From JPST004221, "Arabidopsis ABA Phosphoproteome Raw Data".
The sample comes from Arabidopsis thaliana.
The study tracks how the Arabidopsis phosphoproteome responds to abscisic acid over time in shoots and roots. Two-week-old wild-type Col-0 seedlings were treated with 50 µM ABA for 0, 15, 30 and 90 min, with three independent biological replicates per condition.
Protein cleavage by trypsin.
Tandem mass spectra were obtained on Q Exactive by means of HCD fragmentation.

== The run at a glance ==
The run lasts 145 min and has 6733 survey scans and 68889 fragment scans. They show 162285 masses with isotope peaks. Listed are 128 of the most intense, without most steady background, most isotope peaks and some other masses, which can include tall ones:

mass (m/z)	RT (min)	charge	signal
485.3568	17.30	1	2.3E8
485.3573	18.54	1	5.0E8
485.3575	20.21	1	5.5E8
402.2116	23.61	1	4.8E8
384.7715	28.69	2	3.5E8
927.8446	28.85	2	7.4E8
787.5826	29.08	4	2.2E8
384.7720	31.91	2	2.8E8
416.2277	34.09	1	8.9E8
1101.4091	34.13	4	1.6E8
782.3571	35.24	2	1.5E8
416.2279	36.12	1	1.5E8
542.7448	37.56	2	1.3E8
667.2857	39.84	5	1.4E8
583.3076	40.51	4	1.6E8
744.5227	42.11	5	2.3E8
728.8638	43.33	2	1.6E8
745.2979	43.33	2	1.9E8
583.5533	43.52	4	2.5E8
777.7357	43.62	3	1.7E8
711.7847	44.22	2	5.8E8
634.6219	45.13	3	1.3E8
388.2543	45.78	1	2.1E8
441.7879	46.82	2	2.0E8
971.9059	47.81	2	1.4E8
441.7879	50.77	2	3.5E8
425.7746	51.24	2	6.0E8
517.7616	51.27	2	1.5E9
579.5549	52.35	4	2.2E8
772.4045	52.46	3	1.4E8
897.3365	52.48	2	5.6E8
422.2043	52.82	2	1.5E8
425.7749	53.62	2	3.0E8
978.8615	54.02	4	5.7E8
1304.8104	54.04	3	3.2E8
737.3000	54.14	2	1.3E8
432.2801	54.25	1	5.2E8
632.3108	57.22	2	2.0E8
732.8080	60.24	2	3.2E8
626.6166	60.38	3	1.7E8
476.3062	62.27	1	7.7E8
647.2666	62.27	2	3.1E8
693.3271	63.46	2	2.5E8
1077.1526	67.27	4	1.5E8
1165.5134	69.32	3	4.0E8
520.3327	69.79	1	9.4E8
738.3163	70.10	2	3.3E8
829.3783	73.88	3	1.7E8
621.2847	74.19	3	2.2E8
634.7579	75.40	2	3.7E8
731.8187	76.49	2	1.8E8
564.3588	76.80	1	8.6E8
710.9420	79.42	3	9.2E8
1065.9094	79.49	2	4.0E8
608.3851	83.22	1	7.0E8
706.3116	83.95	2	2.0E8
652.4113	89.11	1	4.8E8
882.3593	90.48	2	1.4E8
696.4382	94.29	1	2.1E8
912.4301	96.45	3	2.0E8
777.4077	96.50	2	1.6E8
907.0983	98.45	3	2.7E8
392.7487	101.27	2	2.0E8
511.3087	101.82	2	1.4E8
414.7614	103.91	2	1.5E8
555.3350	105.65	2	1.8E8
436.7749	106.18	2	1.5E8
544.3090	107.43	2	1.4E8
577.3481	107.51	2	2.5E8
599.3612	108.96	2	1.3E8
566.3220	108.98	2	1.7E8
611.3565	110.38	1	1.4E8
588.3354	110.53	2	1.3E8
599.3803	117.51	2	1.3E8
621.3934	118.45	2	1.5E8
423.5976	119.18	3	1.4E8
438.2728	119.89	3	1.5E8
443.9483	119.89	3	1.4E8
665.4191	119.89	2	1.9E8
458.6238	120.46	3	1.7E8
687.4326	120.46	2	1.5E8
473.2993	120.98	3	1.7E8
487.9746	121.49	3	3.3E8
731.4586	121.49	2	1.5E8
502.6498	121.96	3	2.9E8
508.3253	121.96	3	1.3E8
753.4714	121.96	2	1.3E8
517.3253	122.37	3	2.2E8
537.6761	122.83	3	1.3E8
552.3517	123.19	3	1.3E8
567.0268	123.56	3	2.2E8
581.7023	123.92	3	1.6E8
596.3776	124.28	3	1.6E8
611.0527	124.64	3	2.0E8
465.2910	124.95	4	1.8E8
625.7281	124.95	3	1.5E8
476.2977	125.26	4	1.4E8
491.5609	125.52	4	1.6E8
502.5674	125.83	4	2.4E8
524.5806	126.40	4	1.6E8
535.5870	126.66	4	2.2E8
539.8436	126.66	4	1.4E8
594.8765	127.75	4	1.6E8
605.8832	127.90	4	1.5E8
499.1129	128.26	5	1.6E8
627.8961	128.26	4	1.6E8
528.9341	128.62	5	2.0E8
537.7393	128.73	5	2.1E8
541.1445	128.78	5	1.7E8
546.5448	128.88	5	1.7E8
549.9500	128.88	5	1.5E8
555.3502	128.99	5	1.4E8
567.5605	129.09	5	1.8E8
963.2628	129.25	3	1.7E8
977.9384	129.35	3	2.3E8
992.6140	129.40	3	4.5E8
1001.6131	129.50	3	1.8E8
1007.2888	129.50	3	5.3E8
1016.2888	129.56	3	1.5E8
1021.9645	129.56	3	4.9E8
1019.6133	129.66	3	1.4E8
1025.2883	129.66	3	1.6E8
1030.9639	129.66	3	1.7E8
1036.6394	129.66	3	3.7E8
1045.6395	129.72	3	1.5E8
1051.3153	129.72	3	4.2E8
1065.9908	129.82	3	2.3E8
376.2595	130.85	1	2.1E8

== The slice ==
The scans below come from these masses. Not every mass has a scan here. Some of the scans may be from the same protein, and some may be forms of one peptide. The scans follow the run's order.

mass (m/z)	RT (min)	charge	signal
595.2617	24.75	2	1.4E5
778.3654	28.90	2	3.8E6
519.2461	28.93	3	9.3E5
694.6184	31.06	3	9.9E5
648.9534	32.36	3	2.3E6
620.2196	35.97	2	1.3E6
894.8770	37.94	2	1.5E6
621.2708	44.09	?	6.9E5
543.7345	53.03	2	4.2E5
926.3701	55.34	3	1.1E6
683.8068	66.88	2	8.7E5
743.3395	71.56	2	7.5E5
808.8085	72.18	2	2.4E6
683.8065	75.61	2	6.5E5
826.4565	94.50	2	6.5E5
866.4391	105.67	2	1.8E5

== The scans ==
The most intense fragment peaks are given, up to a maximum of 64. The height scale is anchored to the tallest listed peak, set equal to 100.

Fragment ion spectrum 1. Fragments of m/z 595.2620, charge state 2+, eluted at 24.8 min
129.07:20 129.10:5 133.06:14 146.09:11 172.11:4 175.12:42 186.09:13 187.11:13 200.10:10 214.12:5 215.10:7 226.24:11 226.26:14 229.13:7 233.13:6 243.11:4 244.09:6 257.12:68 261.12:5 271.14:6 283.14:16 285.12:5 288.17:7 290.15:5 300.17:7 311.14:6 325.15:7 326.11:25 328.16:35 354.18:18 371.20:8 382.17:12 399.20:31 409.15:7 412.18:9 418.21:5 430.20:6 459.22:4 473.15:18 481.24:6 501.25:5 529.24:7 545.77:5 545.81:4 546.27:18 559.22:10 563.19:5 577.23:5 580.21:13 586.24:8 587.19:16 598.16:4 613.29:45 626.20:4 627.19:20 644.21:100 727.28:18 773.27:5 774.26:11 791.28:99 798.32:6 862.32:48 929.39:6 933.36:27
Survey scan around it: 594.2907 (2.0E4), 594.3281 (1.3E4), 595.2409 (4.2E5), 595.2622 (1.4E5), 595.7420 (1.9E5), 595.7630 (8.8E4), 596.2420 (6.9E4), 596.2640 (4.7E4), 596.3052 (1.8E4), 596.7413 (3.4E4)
Fragment assignments:
* 133.06 = y1
* 261.12 = y2
* 459.22 = y4
* 613.29 = y6
* 215.10 = b2
* 430.20 = b4
* 577.23 = b5
* 243.11 = y2-H2O
* 244.09 = y2-NH3
* 311.14 = b3-H2O
* 412.18 = b4-H2O
* 559.22 = b5-H2O
* 187.11 = a2
Suggested sequence: DVNTM(+15.99)PGPTQN - probable, 90%

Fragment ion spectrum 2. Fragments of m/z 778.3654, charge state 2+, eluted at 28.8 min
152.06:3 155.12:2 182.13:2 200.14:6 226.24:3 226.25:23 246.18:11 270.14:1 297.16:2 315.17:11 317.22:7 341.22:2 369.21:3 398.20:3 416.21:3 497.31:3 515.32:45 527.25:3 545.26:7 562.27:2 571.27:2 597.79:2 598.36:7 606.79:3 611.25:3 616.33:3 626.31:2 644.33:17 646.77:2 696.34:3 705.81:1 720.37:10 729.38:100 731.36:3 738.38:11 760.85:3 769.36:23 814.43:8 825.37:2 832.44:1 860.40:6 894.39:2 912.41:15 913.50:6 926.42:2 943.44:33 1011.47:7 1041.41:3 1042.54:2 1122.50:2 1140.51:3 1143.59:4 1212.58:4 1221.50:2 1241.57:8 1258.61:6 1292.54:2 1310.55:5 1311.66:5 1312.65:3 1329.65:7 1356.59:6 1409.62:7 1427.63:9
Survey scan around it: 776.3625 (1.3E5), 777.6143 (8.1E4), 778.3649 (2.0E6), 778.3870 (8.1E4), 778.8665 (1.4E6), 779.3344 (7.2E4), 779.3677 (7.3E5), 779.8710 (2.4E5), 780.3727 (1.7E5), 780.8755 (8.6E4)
Fragment assignments:
* 246.18 = y2
* 317.22 = y3
* 515.32 = y5
* 696.34 = y6
* 825.37 = y7
* 912.41 = y8
* 1011.47 = y9
* 1140.51 = y10
* 1241.57 = y11
* 1356.59 = y12
* 1427.63 = y13
* 200.14 = b2
* 315.17 = b3
* 416.21 = b4
* 545.26 = b5
* 644.33 = b6
* 731.36 = b7
* 860.40 = b8
* 1041.41 = b9
* 1310.55 = b12
* 1409.62 = b13
* 497.31 = y5-H2O
* 598.36 = y6-H3PO4
* 814.43 = y8-H3PO4
* 894.39 = y8-H2O
* 913.50 = y9-H3PO4
* 1042.54 = y10-H3PO4
* 1122.50 = y10-H2O
* 1143.59 = y11-H3PO4
* 1258.61 = y12-H3PO4
* 1329.65 = y13-H3PO4
* 182.13 = b2-H2O
* 297.16 = b3-H2O
* 398.20 = b4-H2O
* 527.25 = b5-H2O
* 626.31 = b6-H2O
* 943.44 = b9-H3PO4
* 1221.50 = b11-H2O
* 571.27 = b11-H3PO4^2+
* 611.25 = b11-H2O^2+
* 1212.58 = b12-H3PO4
* 1292.54 = b12-H2O
* 606.79 = b12-H3PO4^2+
* 646.77 = b12-H2O^2+
* 616.33 = a6
* 729.38 = parent-H3PO4^2+
* 769.36 = parent-H2O^2+
* 270.14 = int. PTA
* 369.21 = int. PTAV
Suggested sequence: KADTEVSET(+79.97)PTAVK - secure, 99%

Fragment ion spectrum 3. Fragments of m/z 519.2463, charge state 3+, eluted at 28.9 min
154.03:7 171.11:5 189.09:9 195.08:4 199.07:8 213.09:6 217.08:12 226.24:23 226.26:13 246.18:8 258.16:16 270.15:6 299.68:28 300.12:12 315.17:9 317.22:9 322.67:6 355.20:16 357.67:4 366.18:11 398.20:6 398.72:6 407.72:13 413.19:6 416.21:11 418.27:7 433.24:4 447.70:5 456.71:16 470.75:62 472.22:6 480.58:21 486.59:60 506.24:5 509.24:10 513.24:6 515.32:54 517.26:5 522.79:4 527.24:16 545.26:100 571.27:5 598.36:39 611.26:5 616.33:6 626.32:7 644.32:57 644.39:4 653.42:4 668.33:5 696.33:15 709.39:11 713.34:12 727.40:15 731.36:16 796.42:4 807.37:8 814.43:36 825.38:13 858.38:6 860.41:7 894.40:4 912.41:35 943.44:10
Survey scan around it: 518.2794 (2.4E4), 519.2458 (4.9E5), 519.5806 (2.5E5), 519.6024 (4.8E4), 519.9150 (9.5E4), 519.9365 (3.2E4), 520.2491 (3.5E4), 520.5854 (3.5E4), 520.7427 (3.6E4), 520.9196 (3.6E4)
The same neutral mass as scan 2, in a different charge state and at about the same time. Recurring here: scan 2's b7, b8, y2, y3, y5, y6, y7 and y8.
Fragment assignments:
* 246.18 = y2
* 317.22 = y3
* 418.27 = y4
* 515.32 = y5
* 258.16 = y5^2+
* 696.33 = y6
* 825.38 = y7
* 413.19 = y7^2+
* 912.41 = y8
* 456.71 = y8^2+
* 506.24 = y9^2+
* 315.17 = b3
* 416.21 = b4
* 545.26 = b5
* 644.32 = b6
* 322.67 = b6^2+
* 731.36 = b7
* 366.18 = b7^2+
* 860.41 = b8
* 598.36 = y6-H3PO4
* 299.68 = y6-H3PO4^2+
* 727.40 = y7-H3PO4
* 807.37 = y7-H2O
* 814.43 = y8-H3PO4
* 894.40 = y8-H2O
* 407.72 = y8-H3PO4^2+
* 447.70 = y8-H2O^2+
* 398.20 = b4-H2O
* 527.24 = b5-H2O
* 626.32 = b6-H2O
* 713.34 = b7-H2O
* 943.44 = b9-H3PO4
* 472.22 = b9-H3PO4^2+
* 571.27 = b11-H3PO4^2+
* 611.26 = b11-H2O^2+
* 517.26 = a5
* 616.33 = a6
* 486.59 = parent-H3PO4^3+
* 513.24 = parent-H2O^3+
* 171.11 = int. AV
* 189.09 = int. DT-CO
* 199.07 = int. DT-H2O
* 217.08 = int. DT
* 270.15 = int. PTA
Suggested sequence: KADTEVSET(+79.97)PTAVK - secure, 99%

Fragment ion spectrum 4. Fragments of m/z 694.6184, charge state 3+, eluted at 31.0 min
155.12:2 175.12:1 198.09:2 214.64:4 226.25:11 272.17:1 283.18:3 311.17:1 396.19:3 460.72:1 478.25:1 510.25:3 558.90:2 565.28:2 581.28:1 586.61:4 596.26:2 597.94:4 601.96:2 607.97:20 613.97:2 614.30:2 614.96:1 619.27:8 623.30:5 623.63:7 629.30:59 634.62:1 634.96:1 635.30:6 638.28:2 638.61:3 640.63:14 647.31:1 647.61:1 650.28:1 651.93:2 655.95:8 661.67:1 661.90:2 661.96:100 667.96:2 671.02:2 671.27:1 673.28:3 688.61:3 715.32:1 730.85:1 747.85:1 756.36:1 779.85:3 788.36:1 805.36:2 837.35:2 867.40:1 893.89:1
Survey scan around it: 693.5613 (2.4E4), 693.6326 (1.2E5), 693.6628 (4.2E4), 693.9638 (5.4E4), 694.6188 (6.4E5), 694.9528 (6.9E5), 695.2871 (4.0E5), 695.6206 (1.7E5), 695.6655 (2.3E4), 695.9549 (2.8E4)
Fragment assignments:
* 175.12 = y1
* 272.17 = y2
* 214.64 = y3^2+
* 396.19 = y6^2+
* 460.72 = y7^2+
* 510.25 = y8^2+
* 715.32 = y11^2+
* 779.85 = y12^2+
* 837.35 = y13^2+
* 893.89 = y14^2+
* 596.26 = y14^3+
* 651.93 = y15^3+
* 478.25 = y8-CH4SO^2+
* 730.85 = y12-H3PO4^2+
* 788.36 = y13-H3PO4^2+
* 805.36 = y13-CH4SO^2+
* 198.09 = b3-H3PO4
* 311.17 = b4-H3PO4
* 661.96 = parent-H3PO4^3+
* 673.28 = parent-CH4SO^3+
* 688.61 = parent-H2O^3+
Suggested sequence: AGS(+79.97)IDESRS(+79.97)VESM(+15.99)ERPR - uncertain, 55% or AGS(+79.97)IDES(+79.97)RSVESM(+15.99)ERPR - uncertain, 45%

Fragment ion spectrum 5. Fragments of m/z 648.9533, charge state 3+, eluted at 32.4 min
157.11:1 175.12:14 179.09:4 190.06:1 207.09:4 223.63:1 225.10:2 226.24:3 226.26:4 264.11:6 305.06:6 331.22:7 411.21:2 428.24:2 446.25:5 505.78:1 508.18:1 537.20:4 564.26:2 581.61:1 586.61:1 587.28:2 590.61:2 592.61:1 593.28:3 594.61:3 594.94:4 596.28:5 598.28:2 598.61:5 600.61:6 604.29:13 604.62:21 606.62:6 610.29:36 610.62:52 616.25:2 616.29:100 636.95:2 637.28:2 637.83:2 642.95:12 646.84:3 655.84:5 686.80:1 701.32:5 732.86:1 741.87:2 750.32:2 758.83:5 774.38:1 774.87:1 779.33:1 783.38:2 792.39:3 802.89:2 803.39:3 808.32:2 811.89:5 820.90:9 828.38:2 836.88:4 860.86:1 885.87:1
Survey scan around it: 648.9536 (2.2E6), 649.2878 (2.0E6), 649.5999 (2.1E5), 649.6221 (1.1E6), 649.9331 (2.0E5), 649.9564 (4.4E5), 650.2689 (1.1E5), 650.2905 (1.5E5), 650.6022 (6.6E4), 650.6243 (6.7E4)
Fragment assignments:
* 175.12 = y1
* 331.22 = y2
* 446.25 = y3
* 223.63 = y3^2+
* 505.78 = y8^2+
* 655.84 = y10^2+
* 741.87 = y12^2+
* 792.39 = y13^2+
* 820.90 = y14^2+
* 593.28 = y15^3+
* 305.06 = b2
* 885.87 = b15^2+
* 157.11 = y1-H2O
* 428.24 = y3-H2O
* 646.84 = y10-H2O^2+
* 732.86 = y12-H2O^2+
* 783.38 = y13-H2O^2+
* 811.89 = y14-H2O^2+
* 207.09 = b2-H3PO4
* 264.11 = b3-H3PO4
* 537.20 = b6-H3PO4
* 701.32 = b13-H3PO4^2+
* 758.83 = b14-H3PO4^2+
* 836.88 = b15-H3PO4^2+
* 616.29 = parent-H3PO4^3+
* 642.95 = parent-H2O^3+
Suggested sequence: S(+79.97)HGTGDNWPRPVDDRR - probable, 95%

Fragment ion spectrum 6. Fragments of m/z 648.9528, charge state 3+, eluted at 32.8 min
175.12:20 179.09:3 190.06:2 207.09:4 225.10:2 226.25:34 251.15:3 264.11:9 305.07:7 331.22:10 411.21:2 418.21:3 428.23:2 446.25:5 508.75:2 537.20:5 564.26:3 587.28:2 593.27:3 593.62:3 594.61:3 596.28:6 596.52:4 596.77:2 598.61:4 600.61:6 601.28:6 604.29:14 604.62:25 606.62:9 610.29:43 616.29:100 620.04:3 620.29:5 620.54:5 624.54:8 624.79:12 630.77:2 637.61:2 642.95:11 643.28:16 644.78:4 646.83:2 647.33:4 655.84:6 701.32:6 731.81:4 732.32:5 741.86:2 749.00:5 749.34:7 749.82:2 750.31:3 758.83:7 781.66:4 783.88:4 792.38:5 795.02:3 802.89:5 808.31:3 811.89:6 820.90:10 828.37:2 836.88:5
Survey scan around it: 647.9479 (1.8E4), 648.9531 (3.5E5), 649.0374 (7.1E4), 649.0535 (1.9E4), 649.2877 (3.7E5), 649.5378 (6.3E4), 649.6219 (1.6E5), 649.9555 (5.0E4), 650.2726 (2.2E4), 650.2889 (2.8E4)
The same precursor as scan 5 and at about the same time. Shared peaks include that scan's b2, y1, y2, y3, y10^2+, y12^2+, y13^2+ and y14^2+.
Fragment assignments:
* 175.12 = y1
* 331.22 = y2
* 446.25 = y3
* 655.84 = y10^2+
* 741.86 = y12^2+
* 792.38 = y13^2+
* 820.90 = y14^2+
* 305.07 = b2
* 750.31 = b13^2+
* 428.23 = y3-H2O
* 646.83 = y10-H2O^2+
* 647.33 = y10-NH3^2+
* 783.88 = y13-NH3^2+
* 811.89 = y14-H2O^2+
* 207.09 = b2-H3PO4
* 264.11 = b3-H3PO4
* 537.20 = b6-H3PO4
* 701.32 = b13-H3PO4^2+
* 758.83 = b14-H3PO4^2+
* 836.88 = b15-H3PO4^2+
* 616.29 = parent-H3PO4^3+
* 642.95 = parent-H2O^3+
* 643.28 = parent-NH3^3+
Suggested sequence: S(+79.97)HGTGDNWPRPVDDRR - probable, 90%

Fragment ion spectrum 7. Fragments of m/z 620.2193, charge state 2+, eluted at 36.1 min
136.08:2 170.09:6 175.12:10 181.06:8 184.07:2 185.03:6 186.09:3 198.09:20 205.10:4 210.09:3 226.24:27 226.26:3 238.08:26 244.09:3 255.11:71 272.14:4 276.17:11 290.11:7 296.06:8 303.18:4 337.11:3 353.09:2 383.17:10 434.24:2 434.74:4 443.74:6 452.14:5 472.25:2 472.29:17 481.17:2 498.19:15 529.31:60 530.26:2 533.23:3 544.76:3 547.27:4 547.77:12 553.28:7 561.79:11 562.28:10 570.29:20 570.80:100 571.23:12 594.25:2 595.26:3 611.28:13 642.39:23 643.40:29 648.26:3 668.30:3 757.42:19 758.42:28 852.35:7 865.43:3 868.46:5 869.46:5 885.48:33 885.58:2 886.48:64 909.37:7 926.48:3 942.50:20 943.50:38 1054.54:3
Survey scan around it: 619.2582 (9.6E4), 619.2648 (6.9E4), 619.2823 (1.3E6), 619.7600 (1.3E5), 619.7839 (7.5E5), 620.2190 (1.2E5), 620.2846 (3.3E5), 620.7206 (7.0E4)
Fragment assignments:
* 175.12 = y1
* 303.18 = y2
* 533.23 = y4
* 648.26 = y5
* 852.35 = y7
* 909.37 = y8
* 290.11 = b3-H3PO4
* 571.23 = parent-H3PO4^2+
* 136.08 = imm Y
Suggested sequence: S(+79.97)YGGFDDDQR - probable, 90%

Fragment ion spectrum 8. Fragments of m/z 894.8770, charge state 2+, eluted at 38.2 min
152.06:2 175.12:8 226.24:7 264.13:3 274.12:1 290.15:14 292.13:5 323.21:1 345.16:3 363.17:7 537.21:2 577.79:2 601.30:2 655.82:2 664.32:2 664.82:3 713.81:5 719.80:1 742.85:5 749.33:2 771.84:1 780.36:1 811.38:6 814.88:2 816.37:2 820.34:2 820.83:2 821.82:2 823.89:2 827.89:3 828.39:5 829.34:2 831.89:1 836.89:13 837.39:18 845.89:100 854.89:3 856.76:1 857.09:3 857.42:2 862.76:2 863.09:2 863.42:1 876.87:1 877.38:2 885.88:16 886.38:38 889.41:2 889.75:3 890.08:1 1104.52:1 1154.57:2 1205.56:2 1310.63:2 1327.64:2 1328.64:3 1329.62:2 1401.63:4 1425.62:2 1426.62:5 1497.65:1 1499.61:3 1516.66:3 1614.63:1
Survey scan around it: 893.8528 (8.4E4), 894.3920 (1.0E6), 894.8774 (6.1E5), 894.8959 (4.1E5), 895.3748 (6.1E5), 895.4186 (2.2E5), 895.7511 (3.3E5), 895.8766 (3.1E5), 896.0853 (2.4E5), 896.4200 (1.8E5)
Against scan 6, this peptide measures about 156.10 Da lighter. The peaks in common include scan 6's y1. Shifted by that mass, divided by the ion's charge: scan 6's y3 to 290.15 (y2 here), y10^2+ to 577.79 (y9^2+ here), y14^2+ to 742.85 (y13^2+ here).
Fragment assignments:
* 175.12 = y1
* 290.15 = y2
* 601.30 = y5
* 1154.57 = y9
* 577.79 = y9^2+
* 742.85 = y13^2+
* 811.38 = y14^2+
* 1499.61 = b13
* 1614.63 = b14
* 537.21 = b6-H3PO4
* 1401.63 = b13-H3PO4
* 1516.66 = b14-H3PO4
* 845.89 = parent-H3PO4^2+
Suggested sequence: S(+79.97)HGTGDNWPRPVDDR - probable, 90%

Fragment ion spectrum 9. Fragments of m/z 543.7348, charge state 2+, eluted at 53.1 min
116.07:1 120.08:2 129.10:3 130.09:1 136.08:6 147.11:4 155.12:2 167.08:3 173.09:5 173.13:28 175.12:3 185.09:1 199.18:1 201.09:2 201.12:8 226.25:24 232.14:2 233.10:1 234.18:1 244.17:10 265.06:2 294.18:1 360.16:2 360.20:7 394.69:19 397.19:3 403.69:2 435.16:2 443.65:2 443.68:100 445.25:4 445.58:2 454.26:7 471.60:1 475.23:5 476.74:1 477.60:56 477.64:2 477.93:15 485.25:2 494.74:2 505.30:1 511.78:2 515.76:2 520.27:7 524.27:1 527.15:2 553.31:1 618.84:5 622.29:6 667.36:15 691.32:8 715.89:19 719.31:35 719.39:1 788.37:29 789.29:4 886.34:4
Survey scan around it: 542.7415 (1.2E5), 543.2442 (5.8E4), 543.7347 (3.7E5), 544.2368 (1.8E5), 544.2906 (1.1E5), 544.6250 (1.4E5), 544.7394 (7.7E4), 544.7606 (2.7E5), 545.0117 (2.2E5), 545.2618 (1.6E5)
Fragment assignments:
* 175.12 = y1
* 232.14 = y2
* 360.20 = y3
* 475.23 = y4
* 622.29 = y5
* 789.29 = y6
* 886.34 = y7
* 443.68 = y7^2+
* 201.12 = b2
* 691.32 = y6-H3PO4
* 788.37 = y7-H3PO4
* 394.69 = y7-H3PO4^2+
* 435.16 = y7-NH3^2+
* 173.13 = a2
* 265.06 = int. PS(+79.97)
* 527.15 = int. PS(+79.97)FD
* 120.08 = imm F
Suggested sequence: SLPS(+79.97)FDQGR - secure, 99%

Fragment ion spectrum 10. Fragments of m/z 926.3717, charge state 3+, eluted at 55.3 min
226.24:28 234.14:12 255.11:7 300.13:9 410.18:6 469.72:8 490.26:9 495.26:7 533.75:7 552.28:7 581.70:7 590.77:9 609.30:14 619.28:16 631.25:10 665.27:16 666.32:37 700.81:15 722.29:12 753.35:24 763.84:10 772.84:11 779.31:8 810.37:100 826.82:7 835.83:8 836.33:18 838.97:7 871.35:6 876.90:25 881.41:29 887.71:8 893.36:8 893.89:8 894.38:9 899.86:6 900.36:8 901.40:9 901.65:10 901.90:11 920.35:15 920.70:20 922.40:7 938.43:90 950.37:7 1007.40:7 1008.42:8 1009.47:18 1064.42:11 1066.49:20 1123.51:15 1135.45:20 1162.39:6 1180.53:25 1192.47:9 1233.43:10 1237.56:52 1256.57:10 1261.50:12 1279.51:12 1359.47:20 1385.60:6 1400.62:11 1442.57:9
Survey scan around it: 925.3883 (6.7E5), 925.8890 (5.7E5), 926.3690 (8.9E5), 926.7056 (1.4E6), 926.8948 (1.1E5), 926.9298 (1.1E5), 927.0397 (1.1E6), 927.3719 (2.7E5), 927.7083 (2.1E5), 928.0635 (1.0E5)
Fragment assignments:
* 234.14 = y2
* 495.26 = y5
* 552.28 = y6
* 609.30 = y7
* 666.32 = y8
* 753.35 = y9
* 810.37 = y10
* 881.41 = y11
* 938.43 = y12
* 469.72 = y12^2+
* 1009.47 = y13
* 1066.49 = y14
* 533.75 = y14^2+
* 1123.51 = y15
* 1180.53 = y16
* 590.77 = y16^2+
* 1237.56 = y17
* 619.28 = y17^2+
* 1400.62 = y18
* 700.81 = y18^2+
* 772.84 = y20^2+
* 893.89 = y24^2+
* 922.40 = y25^2+
* 1162.39 = b15
* 1233.43 = b16
* 763.84 = y20-H2O^2+
* 665.27 = b8-H3PO4
* 722.29 = b9-H3PO4
* 779.31 = b10-H3PO4
* 836.33 = b11-H3PO4
* 893.36 = b12-H3PO4
* 950.37 = b13-H3PO4
* 1007.40 = b14-H3PO4
* 1064.42 = b15-H3PO4
* 1135.45 = b16-H3PO4
* 1279.51 = b18-H3PO4
* 1359.47 = b18-H2O
* 1442.57 = b19-H3PO4
Suggested sequence: YGGGGGS(+79.97)FGGGGGGGAGSYGGGGAGAGSGGGGGFSK - secure, 99%

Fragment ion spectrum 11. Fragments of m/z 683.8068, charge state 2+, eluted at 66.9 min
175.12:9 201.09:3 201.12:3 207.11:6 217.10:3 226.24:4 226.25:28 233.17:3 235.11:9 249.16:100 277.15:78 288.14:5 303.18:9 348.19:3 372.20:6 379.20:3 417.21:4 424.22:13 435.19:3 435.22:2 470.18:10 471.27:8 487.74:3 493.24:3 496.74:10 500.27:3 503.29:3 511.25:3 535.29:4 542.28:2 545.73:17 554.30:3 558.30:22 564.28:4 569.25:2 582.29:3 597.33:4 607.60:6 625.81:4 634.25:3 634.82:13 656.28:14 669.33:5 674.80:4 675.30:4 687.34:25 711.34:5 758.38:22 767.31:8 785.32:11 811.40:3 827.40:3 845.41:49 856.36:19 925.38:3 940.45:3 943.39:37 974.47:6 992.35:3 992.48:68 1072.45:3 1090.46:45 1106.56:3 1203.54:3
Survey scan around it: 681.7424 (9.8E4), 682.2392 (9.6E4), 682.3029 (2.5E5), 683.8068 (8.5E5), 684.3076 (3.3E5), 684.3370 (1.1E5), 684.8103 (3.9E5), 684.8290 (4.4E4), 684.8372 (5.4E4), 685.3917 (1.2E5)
Fragment assignments:
* 175.12 = y1
* 303.18 = y2
* 470.18 = y3
* 569.25 = y4
* 656.28 = y5
* 785.32 = y6
* 856.36 = y7
* 943.39 = y8
* 1090.46 = y9
* 545.73 = y9^2+
* 1203.54 = y10
* 277.15 = b2
* 424.22 = b3
* 511.25 = b4
* 582.29 = b5
* 711.34 = b6
* 372.20 = y3-H3PO4
* 471.27 = y4-H3PO4
* 558.30 = y5-H3PO4
* 687.34 = y6-H3PO4
* 767.31 = y6-H2O
* 758.38 = y7-H3PO4
* 845.41 = y8-H3PO4
* 925.38 = y8-H2O
* 992.48 = y9-H3PO4
* 1072.45 = y9-H2O
* 496.74 = y9-H3PO4^2+
* 493.24 = b4-H2O
* 564.28 = b5-H2O
* 249.16 = a2
* 554.30 = a5
* 634.82 = parent-H3PO4^2+
* 674.80 = parent-H2O^2+
* 201.09 = int. AE
* 207.11 = int. FS-CO
* 217.10 = int. FS-H2O
* 235.11 = int. FS
* 348.19 = int. LFS
* 435.19 = int. FSAE
* 675.30 = parent-H2O^2+ 13C
Suggested sequence: YLFSAESVS(+79.97)QR - secure, 99%

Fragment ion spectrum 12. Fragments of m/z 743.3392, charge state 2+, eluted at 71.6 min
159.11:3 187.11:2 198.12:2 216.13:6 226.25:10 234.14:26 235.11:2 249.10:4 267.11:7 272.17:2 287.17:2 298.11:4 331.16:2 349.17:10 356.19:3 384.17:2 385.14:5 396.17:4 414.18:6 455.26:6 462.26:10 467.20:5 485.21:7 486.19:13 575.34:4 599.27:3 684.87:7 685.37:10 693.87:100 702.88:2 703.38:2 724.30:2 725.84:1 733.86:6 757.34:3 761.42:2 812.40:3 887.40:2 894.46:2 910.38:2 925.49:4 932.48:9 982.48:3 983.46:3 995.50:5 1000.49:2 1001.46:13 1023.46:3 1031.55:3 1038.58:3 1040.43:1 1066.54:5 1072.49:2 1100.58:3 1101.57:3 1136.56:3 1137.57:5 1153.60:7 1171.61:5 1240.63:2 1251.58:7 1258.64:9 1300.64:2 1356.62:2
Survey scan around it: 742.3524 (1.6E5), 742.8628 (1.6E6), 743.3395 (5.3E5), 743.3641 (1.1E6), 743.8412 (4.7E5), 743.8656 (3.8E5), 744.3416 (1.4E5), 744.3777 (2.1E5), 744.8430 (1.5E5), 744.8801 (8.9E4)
Fragment assignments:
* 298.11 = y2
* 385.14 = y3
* 486.19 = y4
* 599.27 = y5
* 757.34 = y7
* 1001.46 = y9
* 1072.49 = y10
* 1356.62 = y12
* 267.11 = b2
* 414.18 = b3
* 485.21 = b4
* 887.40 = b8
* 1000.49 = b9
* 249.10 = b2-H2O
* 396.17 = b3-H2O
* 467.20 = b4-H2O
* 982.48 = b9-H2O
Suggested sequence: EHFAPFGTITSC(+47.98)K - probable, 90%

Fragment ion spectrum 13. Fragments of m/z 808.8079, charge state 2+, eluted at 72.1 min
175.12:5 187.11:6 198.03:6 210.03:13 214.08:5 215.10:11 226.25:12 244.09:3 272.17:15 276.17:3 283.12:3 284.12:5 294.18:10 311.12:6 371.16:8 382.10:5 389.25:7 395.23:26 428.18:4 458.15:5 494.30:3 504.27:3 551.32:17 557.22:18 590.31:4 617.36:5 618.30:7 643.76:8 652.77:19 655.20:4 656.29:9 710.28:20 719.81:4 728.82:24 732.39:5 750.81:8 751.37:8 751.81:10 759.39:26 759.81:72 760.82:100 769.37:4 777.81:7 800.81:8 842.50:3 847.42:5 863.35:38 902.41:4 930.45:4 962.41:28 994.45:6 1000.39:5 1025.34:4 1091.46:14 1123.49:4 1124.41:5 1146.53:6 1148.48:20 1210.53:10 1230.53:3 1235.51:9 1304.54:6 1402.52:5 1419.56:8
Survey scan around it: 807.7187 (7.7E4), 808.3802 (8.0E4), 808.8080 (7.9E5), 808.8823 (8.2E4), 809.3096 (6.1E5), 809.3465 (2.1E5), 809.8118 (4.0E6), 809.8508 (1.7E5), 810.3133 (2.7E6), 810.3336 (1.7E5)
Fragment assignments:
* 1402.52 = y11
* 215.10 = b2
* 382.10 = b3
* 1304.54 = y11-H3PO4
* 652.77 = y11-H3PO4^2+
* 1419.56 = y12-H3PO4
* 710.28 = y12-H3PO4^2+
* 284.12 = b3-H3PO4
* 371.16 = b4-H3PO4
* 187.11 = a2
Suggested sequence: VDS(+79.97)SRDS(+79.97)C(+57.02)FKAGK - outside chance, 30% or VDS(+79.97)S(+79.97)RDSC(+57.02)FKAGK - outside chance, 10%

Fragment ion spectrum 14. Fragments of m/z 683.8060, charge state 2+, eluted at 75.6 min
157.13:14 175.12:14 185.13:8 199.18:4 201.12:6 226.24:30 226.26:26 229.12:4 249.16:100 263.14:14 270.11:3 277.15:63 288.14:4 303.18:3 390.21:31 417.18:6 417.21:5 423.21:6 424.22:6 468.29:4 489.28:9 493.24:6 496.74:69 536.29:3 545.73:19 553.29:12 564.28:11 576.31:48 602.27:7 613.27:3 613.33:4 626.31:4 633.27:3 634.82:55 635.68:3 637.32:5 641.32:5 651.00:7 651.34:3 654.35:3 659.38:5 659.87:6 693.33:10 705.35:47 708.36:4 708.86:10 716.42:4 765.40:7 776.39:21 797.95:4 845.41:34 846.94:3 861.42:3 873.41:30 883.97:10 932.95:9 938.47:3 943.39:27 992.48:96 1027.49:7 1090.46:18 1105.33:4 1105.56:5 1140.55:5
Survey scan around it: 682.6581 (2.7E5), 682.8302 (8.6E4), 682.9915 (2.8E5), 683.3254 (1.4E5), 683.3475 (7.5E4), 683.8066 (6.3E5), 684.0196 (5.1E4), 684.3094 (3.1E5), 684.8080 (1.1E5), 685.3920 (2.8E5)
The same precursor as scan 11, but 9 min later. A modification may sit on another residue here, which would move the fragments between the two sites. Shared peaks include scan 11's b2, b3, y1, y2, y8, y9 and y9^2+.
Fragment assignments:
* 175.12 = y1
* 303.18 = y2
* 390.21 = y3
* 489.28 = y4
* 576.31 = y5
* 705.35 = y6
* 776.39 = y7
* 943.39 = y8
* 1090.46 = y9
* 545.73 = y9^2+
* 602.27 = y10^2+
* 277.15 = b2
* 424.22 = b3
* 845.41 = y8-H3PO4
* 423.21 = y8-H3PO4^2+
* 992.48 = y9-H3PO4
* 496.74 = y9-H3PO4^2+
* 1105.56 = y10-H3PO4
* 553.29 = y10-H3PO4^2+
* 493.24 = b4-H3PO4
* 564.28 = b5-H3PO4
* 693.33 = b6-H3PO4
* 249.16 = a2
* 634.82 = parent-H3PO4^2+
Suggested sequence: YLFS(+79.97)AESVSQR - secure, 99%

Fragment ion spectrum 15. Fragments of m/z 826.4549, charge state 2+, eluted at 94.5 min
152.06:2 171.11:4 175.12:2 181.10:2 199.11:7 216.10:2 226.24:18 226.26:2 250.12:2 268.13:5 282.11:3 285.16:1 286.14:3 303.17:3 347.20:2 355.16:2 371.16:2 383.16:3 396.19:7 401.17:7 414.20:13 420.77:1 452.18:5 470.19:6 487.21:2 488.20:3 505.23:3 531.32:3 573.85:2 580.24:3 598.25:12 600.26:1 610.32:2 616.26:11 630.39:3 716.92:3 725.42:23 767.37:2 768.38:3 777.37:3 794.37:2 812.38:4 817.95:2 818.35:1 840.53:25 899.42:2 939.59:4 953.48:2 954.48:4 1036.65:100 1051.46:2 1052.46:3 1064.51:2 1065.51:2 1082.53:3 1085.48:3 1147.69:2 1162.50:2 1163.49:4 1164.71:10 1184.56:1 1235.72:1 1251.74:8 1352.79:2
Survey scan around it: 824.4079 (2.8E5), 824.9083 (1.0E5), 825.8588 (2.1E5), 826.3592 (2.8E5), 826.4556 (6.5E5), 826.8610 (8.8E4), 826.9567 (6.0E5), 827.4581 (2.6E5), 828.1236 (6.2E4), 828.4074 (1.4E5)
Fragment assignments:
* 175.12 = y1
* 347.20 = y3
* 531.32 = y5
* 630.39 = y6
* 840.53 = y8
* 420.77 = y8^2+
* 939.59 = y9
* 1036.65 = y10
* 1164.71 = y11
* 1251.74 = y12
* 1352.79 = y13
* 725.42 = y14^2+
* 401.17 = b4
* 488.20 = b5
* 616.26 = b6
* 812.38 = b8
* 1147.69 = y11-NH3
* 573.85 = y11-H2O^2+
* 716.92 = y14-NH3^2+
* 282.11 = b3-H2O
* 383.16 = b4-H2O
* 470.19 = b5-H2O
* 598.25 = b6-H2O
* 794.37 = b8-H2O
* 171.11 = int. VA
* 181.10 = int. PT-H2O
* 199.11 = int. PT
* 216.10 = int. SQ
* 268.13 = int. SPT-H2O
* 286.14 = int. SPT
* 414.20 = int. PTSQ
* 610.32 = int. PTSQPV
Suggested sequence: DSPTSQPVPIVALATR - secure, 99%

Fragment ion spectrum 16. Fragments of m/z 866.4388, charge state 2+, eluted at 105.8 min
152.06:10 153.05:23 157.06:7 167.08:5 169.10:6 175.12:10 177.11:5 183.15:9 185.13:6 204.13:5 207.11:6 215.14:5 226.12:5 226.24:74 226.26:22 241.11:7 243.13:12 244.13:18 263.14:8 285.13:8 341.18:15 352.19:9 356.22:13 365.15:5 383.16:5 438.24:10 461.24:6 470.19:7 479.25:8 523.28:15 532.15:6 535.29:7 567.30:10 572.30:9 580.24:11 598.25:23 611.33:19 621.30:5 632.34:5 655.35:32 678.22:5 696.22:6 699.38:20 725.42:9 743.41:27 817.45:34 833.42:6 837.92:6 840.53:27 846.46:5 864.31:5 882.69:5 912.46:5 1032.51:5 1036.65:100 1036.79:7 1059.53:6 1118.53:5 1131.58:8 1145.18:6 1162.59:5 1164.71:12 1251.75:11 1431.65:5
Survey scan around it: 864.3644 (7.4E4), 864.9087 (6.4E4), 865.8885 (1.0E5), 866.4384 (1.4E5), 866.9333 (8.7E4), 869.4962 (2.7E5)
Relative to scan 15, this peptide measures about 79.97 Da heavier. The peaks in common include scan 15's y1, y8, y10, y11, y12 and y14^2+. Shifted by that mass: that scan's b6 to 696.22.
Fragment assignments:
* 175.12 = y1
* 840.53 = y8
* 1036.65 = y10
* 1164.71 = y11
* 1251.75 = y12
* 725.42 = y14^2+
* 696.22 = b6
* 383.16 = b4-H3PO4
* 470.19 = b5-H3PO4
* 598.25 = b6-H3PO4
* 678.22 = b6-H2O
* 817.45 = parent-H3PO4^2+
Suggested sequence: DS(+79.97)PTSQPVPIVALATR - probable, 85%

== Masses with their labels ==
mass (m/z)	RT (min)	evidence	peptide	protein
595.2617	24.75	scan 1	DVNTM(+15.99)PGPTQN	PAB8
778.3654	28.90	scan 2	KADTEVSET(+79.97)PTAVK	EIF4B2
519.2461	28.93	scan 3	KADTEVSET(+79.97)PTAVK	EIF4B2
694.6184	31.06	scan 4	AGS(+79.97)IDESRS(+79.97)VESM(+15.99)ERPR (site uncertain)	EIF4B2
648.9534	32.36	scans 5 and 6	S(+79.97)HGTGDNWPRPVDDRR	EIF4B2
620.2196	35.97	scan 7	S(+79.97)YGGFDDDQR	EIF4B2
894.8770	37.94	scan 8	S(+79.97)HGTGDNWPRPVDDR	EIF4B2
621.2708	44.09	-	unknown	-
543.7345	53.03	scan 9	SLPS(+79.97)FDQGR	EIF4B2
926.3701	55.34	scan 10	YGGGGGS(+79.97)FGGGGGGGAGSYGGGGAGAGSGGGGGFSK	EIF4B2
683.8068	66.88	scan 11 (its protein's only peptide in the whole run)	YLFSAESVS(+79.97)QR	VHA-F (rests on one peptide)
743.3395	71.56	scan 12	EHFAPFGTITSC(+47.98)K	PAB8
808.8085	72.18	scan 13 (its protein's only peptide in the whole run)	VDS(+79.97)SRDS(+79.97)C(+57.02)FKAGK (only a guess)	NAC016, if the peptide is right (rests on one peptide)
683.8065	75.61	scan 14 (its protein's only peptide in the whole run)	YLFS(+79.97)AESVSQR	VHA-F (rests on one peptide)
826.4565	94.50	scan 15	DSPTSQPVPIVALATR	PAB8
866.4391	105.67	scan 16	DS(+79.97)PTSQPVPIVALATR	PAB8

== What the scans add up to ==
- Scans 1, 12, 15 and 16: 3 peptides of Polyadenylate-binding protein 8 (PAB8, Q9FXA2). These scans cover residues 345-357, 537-547 and 565-580 of its 671 residues.
- Scans 2, 3, 4, 5, 6, 7, 8, 9 and 10: 7 peptides of Eukaryotic translation initiation factor 4B2 (EIF4B2, Q9SAD7). These scans cover residues 136-145, 172-180, 185-220, 275-288 and 491-523 of its 549 residues.